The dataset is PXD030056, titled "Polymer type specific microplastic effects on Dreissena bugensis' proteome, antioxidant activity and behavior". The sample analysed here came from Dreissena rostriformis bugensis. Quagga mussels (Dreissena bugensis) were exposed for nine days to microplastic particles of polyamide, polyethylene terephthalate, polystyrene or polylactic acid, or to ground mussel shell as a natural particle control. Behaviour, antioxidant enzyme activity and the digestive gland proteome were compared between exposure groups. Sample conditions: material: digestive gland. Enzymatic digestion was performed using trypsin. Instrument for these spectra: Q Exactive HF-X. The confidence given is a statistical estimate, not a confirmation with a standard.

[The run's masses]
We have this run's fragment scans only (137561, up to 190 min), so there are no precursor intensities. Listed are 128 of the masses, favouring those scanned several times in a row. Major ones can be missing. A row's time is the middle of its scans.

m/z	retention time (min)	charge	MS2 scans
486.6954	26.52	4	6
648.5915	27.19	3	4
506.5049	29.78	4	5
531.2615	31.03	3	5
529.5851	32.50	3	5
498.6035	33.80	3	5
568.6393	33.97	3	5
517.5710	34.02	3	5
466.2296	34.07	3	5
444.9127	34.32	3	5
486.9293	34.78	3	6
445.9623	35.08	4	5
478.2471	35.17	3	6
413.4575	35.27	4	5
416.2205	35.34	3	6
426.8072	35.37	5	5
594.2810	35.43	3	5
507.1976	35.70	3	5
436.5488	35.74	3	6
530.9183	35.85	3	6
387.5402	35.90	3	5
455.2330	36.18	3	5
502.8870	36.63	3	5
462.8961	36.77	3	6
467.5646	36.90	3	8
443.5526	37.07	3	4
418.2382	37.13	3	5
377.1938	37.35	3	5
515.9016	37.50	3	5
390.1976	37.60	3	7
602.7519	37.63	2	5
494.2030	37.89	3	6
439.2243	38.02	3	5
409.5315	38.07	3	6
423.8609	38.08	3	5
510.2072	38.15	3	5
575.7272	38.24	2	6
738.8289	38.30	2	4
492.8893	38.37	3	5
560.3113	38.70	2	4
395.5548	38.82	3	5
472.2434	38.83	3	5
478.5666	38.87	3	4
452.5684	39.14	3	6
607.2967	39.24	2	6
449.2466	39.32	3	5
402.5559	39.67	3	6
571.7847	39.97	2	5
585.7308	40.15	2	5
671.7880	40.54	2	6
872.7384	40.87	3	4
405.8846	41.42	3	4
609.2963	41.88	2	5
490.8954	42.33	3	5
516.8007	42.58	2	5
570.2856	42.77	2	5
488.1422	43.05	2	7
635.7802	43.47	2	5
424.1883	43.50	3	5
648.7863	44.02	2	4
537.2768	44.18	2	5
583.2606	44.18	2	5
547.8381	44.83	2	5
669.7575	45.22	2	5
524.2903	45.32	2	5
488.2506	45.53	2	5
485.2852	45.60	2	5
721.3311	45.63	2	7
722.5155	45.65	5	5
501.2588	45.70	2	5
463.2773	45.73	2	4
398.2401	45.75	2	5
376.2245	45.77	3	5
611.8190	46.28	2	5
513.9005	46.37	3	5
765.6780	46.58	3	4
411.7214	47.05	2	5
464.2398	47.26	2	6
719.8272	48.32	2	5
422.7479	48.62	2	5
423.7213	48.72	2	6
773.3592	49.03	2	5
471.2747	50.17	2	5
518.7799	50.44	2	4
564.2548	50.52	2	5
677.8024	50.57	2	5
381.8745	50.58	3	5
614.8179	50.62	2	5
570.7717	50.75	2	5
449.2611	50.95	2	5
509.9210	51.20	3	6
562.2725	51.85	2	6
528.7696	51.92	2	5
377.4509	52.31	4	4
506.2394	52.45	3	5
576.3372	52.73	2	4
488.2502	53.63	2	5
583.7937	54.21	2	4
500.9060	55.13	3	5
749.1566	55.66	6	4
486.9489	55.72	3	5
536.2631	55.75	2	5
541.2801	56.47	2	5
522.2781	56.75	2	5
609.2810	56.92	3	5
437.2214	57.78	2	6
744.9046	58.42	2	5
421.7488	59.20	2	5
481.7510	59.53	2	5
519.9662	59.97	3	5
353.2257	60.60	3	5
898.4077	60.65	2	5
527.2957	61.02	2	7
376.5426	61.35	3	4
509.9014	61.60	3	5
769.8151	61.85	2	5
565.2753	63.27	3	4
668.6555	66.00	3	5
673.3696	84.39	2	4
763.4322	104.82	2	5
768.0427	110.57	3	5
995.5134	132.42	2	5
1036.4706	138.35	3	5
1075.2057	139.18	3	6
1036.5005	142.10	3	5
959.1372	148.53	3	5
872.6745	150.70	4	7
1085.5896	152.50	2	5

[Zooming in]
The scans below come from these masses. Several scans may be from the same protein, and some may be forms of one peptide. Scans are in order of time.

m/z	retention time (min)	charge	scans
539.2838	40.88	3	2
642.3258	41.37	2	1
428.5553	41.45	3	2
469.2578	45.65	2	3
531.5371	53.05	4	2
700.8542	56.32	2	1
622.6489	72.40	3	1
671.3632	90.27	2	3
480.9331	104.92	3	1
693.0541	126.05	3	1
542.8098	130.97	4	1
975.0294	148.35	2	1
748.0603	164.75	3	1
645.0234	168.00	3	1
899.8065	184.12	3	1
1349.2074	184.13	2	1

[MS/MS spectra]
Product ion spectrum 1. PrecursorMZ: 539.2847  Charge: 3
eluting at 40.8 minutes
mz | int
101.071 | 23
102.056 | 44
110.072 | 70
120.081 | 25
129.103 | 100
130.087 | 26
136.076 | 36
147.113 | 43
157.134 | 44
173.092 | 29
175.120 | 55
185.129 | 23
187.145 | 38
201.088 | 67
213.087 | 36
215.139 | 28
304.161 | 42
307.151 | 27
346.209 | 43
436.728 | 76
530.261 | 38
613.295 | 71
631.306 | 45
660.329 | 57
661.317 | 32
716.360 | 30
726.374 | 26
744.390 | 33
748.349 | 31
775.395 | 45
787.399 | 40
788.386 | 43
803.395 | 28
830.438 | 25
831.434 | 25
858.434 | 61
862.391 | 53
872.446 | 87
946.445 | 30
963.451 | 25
Ions assigned:
129.10,y1-H2O
872.45,y8
436.73,y8 2+
613.30,b6-H2O
631.31,b6
775.40,y7
147.11,y1
346.21,y3
530.26,b5
744.39,b7
307.15,b6-H2O 2+
726.37,b7-H2O
130.09,y1-NH3
101.07,immonium Q
Sequence: KSDQATLPDNTVAQK (90%)

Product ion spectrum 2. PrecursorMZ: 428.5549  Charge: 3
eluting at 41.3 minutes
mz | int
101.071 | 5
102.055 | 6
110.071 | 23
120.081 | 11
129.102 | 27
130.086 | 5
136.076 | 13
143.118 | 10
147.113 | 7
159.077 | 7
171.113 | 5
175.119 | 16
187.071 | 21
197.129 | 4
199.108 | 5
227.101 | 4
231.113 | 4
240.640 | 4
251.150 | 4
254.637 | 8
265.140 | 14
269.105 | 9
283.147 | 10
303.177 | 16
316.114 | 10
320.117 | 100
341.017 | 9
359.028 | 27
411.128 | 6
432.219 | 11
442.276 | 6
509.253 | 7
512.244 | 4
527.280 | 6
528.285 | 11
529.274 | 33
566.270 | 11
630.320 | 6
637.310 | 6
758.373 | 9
Ions assigned:
529.27,y4
110.07,immonium H
303.18,y2
175.12,y1
265.14,y4 2+
566.27,b5-NH3
120.08,immonium F
432.22,y3
283.15,b5-H2O 2+
758.37,y7
254.64,b4-H2O 2+
509.25,b4-NH3
637.31,b6-NH3
102.06,immonium E
630.32,y5
101.07,a1
512.24,y4-NH3
Sequence: QFLHGATPEQR (99%)

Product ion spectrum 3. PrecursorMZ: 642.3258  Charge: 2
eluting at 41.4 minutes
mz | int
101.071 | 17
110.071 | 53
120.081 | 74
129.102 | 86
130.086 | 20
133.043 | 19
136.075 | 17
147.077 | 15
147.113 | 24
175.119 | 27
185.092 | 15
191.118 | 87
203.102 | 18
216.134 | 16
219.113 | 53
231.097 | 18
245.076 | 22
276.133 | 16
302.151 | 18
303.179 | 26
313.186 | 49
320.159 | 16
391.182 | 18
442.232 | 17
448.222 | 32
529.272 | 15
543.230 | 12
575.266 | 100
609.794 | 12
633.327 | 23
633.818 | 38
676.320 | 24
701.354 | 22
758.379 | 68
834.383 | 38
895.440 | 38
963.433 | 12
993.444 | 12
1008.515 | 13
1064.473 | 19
Same neutral mass as scan 2, in a different charge state and at about the same time. The peaks in common include scan 2's y1, y2, y4 and y7.
Ions assigned:
120.08,immonium F
758.38,y7
110.07,immonium H
633.82,precursor-NH3 2+
895.44,y8
448.22,y8 2+
175.12,y1
303.18,y2
633.33,precursor-H2O 2+
701.35,y6
101.07,a1
276.13,b2
529.27,y4
1008.52,y9
Sequence: QFLHGATPEQR (99%)

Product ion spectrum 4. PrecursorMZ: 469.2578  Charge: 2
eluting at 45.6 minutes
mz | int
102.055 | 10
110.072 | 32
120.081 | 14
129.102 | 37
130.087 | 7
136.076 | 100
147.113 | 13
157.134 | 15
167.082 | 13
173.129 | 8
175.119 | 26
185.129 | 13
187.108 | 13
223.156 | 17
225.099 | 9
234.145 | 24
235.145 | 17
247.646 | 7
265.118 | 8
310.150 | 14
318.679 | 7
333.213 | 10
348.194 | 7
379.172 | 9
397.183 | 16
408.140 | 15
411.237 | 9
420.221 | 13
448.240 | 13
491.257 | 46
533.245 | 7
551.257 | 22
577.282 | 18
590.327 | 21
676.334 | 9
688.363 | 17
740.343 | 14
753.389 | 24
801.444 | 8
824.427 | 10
Ions assigned:
136.08,immonium Y
491.26,y5
175.12,y1
753.39,y7
590.33,y6
157.13,a2
185.13,b2
420.22,y4
824.43,y8
348.19,b3
Sequence: LAYVAASSR (99%)

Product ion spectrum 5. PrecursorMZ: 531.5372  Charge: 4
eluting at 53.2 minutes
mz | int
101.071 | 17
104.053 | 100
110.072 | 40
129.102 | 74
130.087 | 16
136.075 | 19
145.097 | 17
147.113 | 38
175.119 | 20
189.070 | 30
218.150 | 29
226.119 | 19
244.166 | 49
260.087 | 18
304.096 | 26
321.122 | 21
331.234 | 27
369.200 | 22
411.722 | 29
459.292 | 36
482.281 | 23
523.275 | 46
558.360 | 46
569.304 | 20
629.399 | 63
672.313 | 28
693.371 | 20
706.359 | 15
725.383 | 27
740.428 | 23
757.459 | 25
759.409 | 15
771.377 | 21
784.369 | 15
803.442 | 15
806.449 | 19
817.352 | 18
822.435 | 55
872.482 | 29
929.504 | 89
Ions assigned:
129.10,y1-H2O
244.17,y2
110.07,immonium H
147.11,y1
569.30,y5
145.10,a2
101.07,immonium Q
130.09,y1-NH3
706.36,y6
Sequence: ATDKTFVDKLVAQHSTHPK (90%)
Probable co-eluting peptide: MGDQAVQLAK/2 at m/z 530.78, with b2 189.07, y2 218.15, b3 304.10, y3 331.23, y4 459.29, y5 558.36, y6 629.40, y7 757.46, y8 872.48, y9 929.50

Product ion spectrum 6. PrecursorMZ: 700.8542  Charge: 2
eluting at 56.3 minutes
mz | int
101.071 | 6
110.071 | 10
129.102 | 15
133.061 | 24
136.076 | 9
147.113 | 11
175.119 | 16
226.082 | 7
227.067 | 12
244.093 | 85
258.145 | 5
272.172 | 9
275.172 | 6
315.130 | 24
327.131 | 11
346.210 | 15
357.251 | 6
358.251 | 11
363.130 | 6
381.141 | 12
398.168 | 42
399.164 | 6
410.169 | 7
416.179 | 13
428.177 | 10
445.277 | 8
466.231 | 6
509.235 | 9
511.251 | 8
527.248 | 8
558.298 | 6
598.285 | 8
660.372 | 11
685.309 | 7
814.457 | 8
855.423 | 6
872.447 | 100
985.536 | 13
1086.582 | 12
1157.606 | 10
Compared with scan 1, this peptide measures about 215.14 Da lighter. The peaks in common include that scan's y1, y3 and y8. Moved by the same mass: scan 1's b5 to 315.13 (b3 here).
Ions assigned:
872.45,y8
244.09,b2
398.17,b4-H2O
315.13,b3
129.10,y1-H2O
346.21,y3
985.54,y9
416.18,b4
1086.58,y10
227.07,b2-NH3
147.11,y1
660.37,y6
327.13,internal PDN
1157.61,y11
428.18,internal PDNT
511.25,b5-H2O
445.28,y4
527.25,internal PDNTV
598.29,internal PDNTVA
226.08,b2-H2O
855.42,y8-NH3
275.17,y2
101.07,immonium Q
258.15,y2-NH3
Sequence: DQATLPDNTVAQK (99%)

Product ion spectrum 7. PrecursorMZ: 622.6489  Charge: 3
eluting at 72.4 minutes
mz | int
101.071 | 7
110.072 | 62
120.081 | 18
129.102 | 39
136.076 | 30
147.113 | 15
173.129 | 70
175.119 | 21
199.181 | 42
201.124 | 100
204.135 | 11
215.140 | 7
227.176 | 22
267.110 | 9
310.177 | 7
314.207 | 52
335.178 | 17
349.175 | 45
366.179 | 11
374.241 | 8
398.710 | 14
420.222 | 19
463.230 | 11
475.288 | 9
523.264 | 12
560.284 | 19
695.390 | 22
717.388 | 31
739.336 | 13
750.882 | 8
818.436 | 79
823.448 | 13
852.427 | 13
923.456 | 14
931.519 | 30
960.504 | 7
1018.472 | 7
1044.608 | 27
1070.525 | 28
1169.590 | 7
Ions assigned:
110.07,immonium H
349.18,b6 2+
136.08,immonium Y
1070.53,y9
175.12,y1
560.28,b5
120.08,immonium F
923.46,y8
398.71,b7 2+
852.43,y7
739.34,y6
523.26,y4
463.23,b4
366.18,b3
267.11,b2
750.88,y13 2+
1169.59,y10
Sequence: HEVPPHVFAITDNAYR (99%)
Probable co-eluting peptide: TVLITGANTGIGK/2 at m/z 622.86, with y1 147.11, b2 201.12, y2 204.14, b3 314.21, y4 374.24, y5 475.29, y8 717.39, y9 818.44, y10 931.52, y11 1044.61

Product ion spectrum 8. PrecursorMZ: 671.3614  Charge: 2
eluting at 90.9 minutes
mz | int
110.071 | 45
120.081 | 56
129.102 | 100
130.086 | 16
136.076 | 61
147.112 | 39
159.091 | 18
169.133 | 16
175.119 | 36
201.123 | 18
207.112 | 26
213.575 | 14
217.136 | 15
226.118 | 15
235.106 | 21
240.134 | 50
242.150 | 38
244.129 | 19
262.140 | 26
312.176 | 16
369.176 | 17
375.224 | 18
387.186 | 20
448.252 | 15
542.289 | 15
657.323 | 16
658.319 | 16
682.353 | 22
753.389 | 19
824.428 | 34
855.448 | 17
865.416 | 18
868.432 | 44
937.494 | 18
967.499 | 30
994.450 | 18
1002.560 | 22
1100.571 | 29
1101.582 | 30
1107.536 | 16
Compared with scan 4, this peptide measures about 404.21 Da heavier. The peaks in common include that scan's y1, y7 and y8.
Ions assigned:
136.08,immonium Y
242.15,b2
175.12,y1
824.43,y8
1101.58,y10 isotope
1100.57,y10
753.39,y7
Sequence: IQYLAYVAASSR (80%)

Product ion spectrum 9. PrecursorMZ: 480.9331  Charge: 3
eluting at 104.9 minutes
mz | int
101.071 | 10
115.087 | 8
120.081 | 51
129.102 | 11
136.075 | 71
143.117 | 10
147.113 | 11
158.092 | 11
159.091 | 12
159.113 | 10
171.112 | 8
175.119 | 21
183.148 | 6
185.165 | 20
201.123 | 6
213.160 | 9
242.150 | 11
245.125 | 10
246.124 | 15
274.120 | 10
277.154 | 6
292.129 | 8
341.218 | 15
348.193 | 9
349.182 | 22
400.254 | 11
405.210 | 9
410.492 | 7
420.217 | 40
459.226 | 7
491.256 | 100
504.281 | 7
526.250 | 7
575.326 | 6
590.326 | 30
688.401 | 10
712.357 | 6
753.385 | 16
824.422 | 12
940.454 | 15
Against scan 4, the neutral mass is about 503.28 Da heavier. Recurring here: scan 4's y1, y4, y5, y6, y7 and y8. Moved by the same mass: that scan's b2 to 688.40 (b6 here).
Ions assigned:
491.26,y5
136.08,immonium Y
420.22,y4
590.33,y6
349.18,y3
175.12,y1
185.17,a2
753.39,y7
341.22,b3
824.42,y8
158.09,y1-NH3
242.15,internal IQ
688.40,b6
143.12,internal VA-CO
101.07,immonium Q
245.13,y2-NH3
405.21,internal IQY
348.19,internal YLA
213.16,b2
171.11,internal VA
292.13,internal QY
504.28,b4
277.15,internal YL
Sequence: VIQYLAYVAASSR (99%)

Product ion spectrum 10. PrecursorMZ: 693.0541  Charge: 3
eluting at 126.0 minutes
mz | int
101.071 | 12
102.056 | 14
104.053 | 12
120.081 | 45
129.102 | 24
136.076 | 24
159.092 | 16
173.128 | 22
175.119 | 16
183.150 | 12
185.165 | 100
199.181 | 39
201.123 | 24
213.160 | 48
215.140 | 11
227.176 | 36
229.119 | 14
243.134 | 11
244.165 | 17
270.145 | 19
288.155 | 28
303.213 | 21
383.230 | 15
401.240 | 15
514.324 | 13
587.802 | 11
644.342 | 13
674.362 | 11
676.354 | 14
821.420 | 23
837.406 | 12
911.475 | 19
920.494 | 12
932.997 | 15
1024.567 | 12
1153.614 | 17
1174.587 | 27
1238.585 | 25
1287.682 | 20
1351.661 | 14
Ions assigned:
185.17,a2
213.16,b2
120.08,immonium F
288.16,internal ISS
1174.59,y10-CH4SO
1238.59,y10
129.10,y1-H2O
821.42,y6
303.21,y2
1287.68,y11-CH4SO
270.15,internal ISS-H2O
401.24,internal ISSI
933.00,y16 2+
1351.66,y11
676.35,y11 2+
644.34,y11-CH4SO 2+
104.05,immonium M
101.07,immonium Q
920.49,y7
674.36,y5
Sequence: VISSILLLGNM[Oxidation]VFQQDRK (90%)

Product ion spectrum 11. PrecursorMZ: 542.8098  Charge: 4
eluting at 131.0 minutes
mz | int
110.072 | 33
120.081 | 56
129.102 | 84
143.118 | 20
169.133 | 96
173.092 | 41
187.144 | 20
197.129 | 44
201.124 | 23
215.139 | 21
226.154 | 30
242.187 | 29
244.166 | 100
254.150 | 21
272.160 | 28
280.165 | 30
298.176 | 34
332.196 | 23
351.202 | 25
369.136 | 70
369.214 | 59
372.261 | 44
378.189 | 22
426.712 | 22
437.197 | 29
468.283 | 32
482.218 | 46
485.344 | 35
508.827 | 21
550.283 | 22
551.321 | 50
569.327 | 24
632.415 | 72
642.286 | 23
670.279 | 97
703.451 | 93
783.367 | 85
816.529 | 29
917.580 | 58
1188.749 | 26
Ions assigned:
244.17,y2
670.28,b6
169.13,internal PV-CO
703.45,y6
783.37,b7
129.10,y1-H2O
632.42,y5
369.14,b3
369.21,internal PVTA
917.58,y8
120.08,immonium F
482.22,b4
197.13,internal PV
372.26,y3
173.09,internal TA
485.34,y4
298.18,internal PVT
110.07,immonium H
468.28,internal PVTAV
280.17,internal PVT-H2O
226.15,y2-H2O
816.53,y7
242.19,internal LK
272.16,internal VTA
1188.75,y11
569.33,internal PVTAVT
201.12,internal VT
332.20,internal LAF
642.29,a6
254.15,internal VTA-H2O
215.14,internal TL
508.83,y9 2+
187.14,internal TL-CO
Sequence: AC[Carbamidomethyl]HLMGLPVTAVTLAFLKPK at M+1 (99%)

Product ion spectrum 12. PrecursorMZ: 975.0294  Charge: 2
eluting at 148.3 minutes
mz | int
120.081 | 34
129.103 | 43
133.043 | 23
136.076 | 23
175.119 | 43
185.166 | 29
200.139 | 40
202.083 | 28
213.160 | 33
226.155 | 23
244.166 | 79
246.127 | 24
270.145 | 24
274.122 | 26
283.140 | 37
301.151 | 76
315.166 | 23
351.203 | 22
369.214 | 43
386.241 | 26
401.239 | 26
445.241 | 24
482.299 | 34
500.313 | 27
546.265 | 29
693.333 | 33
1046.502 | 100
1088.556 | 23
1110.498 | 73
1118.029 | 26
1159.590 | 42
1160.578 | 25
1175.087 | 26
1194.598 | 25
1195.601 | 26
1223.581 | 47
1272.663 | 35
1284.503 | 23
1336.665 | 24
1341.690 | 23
Compared with scan 10, this peptide measures about 128.10 Da lighter. Shared peaks include scan 10's b2. Moved by the same mass: that scan's y2 to 175.12 (y1 here), y5 to 546.27 (y4 here), y6 to 693.33 (y5 here), y10 to 1110.50 (y9 here), y11 to 1223.58 (y10 here).
Ions assigned:
1046.50,y9-CH4SO
1110.50,y9
1223.58,y10
175.12,y1
369.21,b4-H2O
1159.59,y10-CH4SO
1272.66,y11-CH4SO
482.30,b5-H2O
120.08,immonium F
213.16,b2
693.33,y5
185.17,a2
546.27,y4
500.31,b5
401.24,internal ISSI
1336.67,y11
Sequence: VISSILLLGNM[Oxidation]VFQQDR (99%)

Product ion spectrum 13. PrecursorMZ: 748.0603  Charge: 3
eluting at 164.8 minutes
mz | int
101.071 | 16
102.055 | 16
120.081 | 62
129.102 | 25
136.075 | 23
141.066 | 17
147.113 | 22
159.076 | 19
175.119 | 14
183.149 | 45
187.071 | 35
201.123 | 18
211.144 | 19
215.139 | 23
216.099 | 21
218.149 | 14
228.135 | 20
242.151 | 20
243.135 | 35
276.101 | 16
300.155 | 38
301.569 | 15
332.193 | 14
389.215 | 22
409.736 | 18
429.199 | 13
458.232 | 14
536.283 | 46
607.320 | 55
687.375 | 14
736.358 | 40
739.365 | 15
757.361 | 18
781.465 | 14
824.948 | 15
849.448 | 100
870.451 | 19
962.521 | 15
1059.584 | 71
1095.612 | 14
Ions assigned:
849.45,y8
1059.58,y10
120.08,immonium F
607.32,y6
536.28,y5
183.15,internal PI-CO
736.36,y7
300.16,b3
243.14,internal EL
187.07,b2
129.10,y1-H2O
215.14,internal EL-CO
147.11,y1
389.22,y4
216.10,internal SQ
242.15,internal QL
159.08,a2
870.45,b8
211.14,internal PI
201.12,y2-NH3
101.07,immonium Q
102.06,immonium E
739.37,b7-H2O
332.19,y3
218.15,y2
429.20,b4
Sequence: GELESQLLQANPILEAFGNAK (99%)

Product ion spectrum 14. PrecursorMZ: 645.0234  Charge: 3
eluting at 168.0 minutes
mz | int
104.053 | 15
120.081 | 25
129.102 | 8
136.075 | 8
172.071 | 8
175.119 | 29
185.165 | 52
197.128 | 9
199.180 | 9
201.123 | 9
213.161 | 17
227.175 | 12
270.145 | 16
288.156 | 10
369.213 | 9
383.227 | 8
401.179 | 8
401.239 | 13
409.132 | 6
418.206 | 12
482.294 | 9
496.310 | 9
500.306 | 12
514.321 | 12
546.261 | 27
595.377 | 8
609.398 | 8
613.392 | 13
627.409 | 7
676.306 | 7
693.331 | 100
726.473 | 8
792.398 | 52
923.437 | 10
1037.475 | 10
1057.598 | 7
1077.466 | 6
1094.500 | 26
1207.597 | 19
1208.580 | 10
Against scan 12, the neutral mass is about 16.00 Da lighter. Shared peaks include that scan's b2, b5, y1, y4 and y5. Moved by the same mass: that scan's y9 to 1094.50, y10 to 1207.60.
Ions assigned:
693.33,y5
185.17,a2
792.40,y6
175.12,y1
546.26,y4
1094.50,y9
120.08,immonium F
1207.60,y10
213.16,b2
270.15,internal ISS-H2O
104.05,immonium M
401.24,internal ISSI
613.39,b6
227.18,internal IL
500.31,b5
418.21,y3
288.16,internal ISS
1037.48,y8
923.44,y7
369.21,b4-H2O
199.18,internal IL-CO
201.12,internal IS
482.29,b5-H2O
726.47,b7
172.07,internal GN
595.38,b6-H2O
401.18,y3-NH3
676.31,y5-NH3
1077.47,y9-NH3
Sequence: VISSILLLGNMVFQQDR (99%)

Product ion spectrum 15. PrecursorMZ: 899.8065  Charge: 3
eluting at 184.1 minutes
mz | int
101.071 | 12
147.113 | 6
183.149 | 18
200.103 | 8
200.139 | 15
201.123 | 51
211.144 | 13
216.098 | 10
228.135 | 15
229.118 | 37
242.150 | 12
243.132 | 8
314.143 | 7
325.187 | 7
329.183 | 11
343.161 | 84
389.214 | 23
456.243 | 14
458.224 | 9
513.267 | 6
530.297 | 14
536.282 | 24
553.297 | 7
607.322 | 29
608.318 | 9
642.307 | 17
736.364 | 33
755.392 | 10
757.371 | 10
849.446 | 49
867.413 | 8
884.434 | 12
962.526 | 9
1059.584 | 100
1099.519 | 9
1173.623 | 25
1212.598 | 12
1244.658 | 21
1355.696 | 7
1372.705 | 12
Against scan 13, this peptide measures about 455.24 Da heavier. Recurring here: scan 13's y1, y4, y5, y6, y7, y8 and y10. Moved by the same mass: that scan's b2 to 642.31 (b6 here), b3 to 755.39 (b7 here), b4 to 884.43 (b8 here).
Ions assigned:
1059.58,y10
343.16,b3
201.12,a2
849.45,y8
229.12,b2
736.36,y7
607.32,y6
1173.62,y11
536.28,y5
389.21,y4
1244.66,y12
183.15,internal PI-CO
642.31,b6
228.14,internal IN
200.14,y2-H2O
456.24,b4
530.30,y10 2+
211.14,internal PI
242.15,internal QL
1212.60,b11
884.43,b8
1372.71,y13
101.07,immonium Q
329.18,internal SQL
216.10,internal SQ
755.39,b7
458.22,internal LESQ
1099.52,b10
962.53,y9
867.41,b8-NH3
243.13,internal EL
200.10,internal QA
325.19,internal NPI
1355.70,y13-NH3
314.14,internal QAN
147.11,y1
513.27,b5
Sequence: DINLGELESQLLQANPILEAFGNAK (99%)

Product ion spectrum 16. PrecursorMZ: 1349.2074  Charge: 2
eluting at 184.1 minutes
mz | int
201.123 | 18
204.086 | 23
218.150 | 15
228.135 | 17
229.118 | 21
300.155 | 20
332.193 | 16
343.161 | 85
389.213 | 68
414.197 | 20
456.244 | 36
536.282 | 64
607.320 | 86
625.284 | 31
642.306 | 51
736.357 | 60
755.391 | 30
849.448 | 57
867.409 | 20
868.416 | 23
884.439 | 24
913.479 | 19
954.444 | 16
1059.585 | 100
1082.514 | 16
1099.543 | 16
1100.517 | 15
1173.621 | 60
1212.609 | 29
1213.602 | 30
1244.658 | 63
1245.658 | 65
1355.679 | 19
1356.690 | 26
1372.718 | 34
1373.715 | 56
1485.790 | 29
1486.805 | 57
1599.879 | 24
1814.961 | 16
The same neutral mass as scan 15, in a different charge state and at about the same time. Recurring here: that scan's y5, y6, y7, y8, y10, y11, y12 and y13.
Ions assigned:
1059.59,y10
607.32,y6
343.16,b3
389.21,y4
1245.66,y12 isotope
536.28,y5
1244.66,y12
1173.62,y11
736.36,y7
849.45,y8
1373.72,y13 isotope
642.31,b6
456.24,b4
1372.72,y13
625.28,b6-NH3
755.39,b7
1213.60,b11 isotope
1212.61,b11
1485.79,y14
1356.69,y13-NH3 isotope
884.44,b8
229.12,b2
414.20,internal NLGE
300.16,internal LGE
867.41,b8-NH3
1355.68,y13-NH3
201.12,a2
228.14,internal IN
1082.51,b10-NH3
332.19,y3
954.44,b9-NH3
218.15,y2
Sequence: DINLGELESQLLQANPILEAFGNAK (99%)

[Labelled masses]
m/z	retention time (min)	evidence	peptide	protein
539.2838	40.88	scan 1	KSDQATLPDNTVAQK	Myosin motor domain-containing protein (A0A9D4RDQ0)
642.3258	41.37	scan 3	QFLHGATPEQR	Myosin motor domain-containing protein (A0A9D4RDQ0)
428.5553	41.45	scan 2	QFLHGATPEQR	Myosin motor domain-containing protein (A0A9D4RDQ0)
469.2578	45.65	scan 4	LAYVAASSR	Myosin motor domain-containing protein (A0A9D4RDQ0)
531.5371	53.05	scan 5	ATDKTFVDKLVAQHSTHPK	Myosin motor domain-containing protein (A0A9D4RDQ0)
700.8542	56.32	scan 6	DQATLPDNTVAQK	Myosin motor domain-containing protein (A0A9D4RDQ0)
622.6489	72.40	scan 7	HEVPPHVFAITDNAYR	Myosin motor domain-containing protein (A0A9D4RDQ0)
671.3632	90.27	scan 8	IQYLAYVAASSR (uncertain)	Myosin motor domain-containing protein (A0A9D4RDQ0), if the peptide is right
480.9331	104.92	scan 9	VIQYLAYVAASSR	Myosin motor domain-containing protein (A0A9D4RDQ0)
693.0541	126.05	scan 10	VISSILLLGNM[Oxidation]VFQQDRK	Myosin motor domain-containing protein (A0A9D4RDQ0)
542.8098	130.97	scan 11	AC[Carbamidomethyl]HLMGLPVTAVTLAFLKPK at M+1	Myosin motor domain-containing protein (A0A9D4RDQ0)
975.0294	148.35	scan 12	VISSILLLGNM[Oxidation]VFQQDR	Myosin motor domain-containing protein (A0A9D4RDQ0)
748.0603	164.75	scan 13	GELESQLLQANPILEAFGNAK	Myosin motor domain-containing protein (A0A9D4RDQ0)
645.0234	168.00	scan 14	VISSILLLGNMVFQQDR	Myosin motor domain-containing protein (A0A9D4RDQ0)
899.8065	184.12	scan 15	DINLGELESQLLQANPILEAFGNAK	Myosin motor domain-containing protein (A0A9D4RDQ0)
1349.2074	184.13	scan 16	DINLGELESQLLQANPILEAFGNAK	Myosin motor domain-containing protein (A0A9D4RDQ0)

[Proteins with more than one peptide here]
- Scans 1, 2, 3, 4, 5, 6, 7, 9, 10, 11, 12, 13, 14, 15 and 16: 12 peptides of Myosin motor domain-containing protein (DPMN_026642, A0A9D4RDQ0, Dreissena polymorpha). These scans cover residues 33-48, 76-88, 109-133, 187-197, 250-301 and 442-460 of its 1856 residues. Scan 8 may belong here too.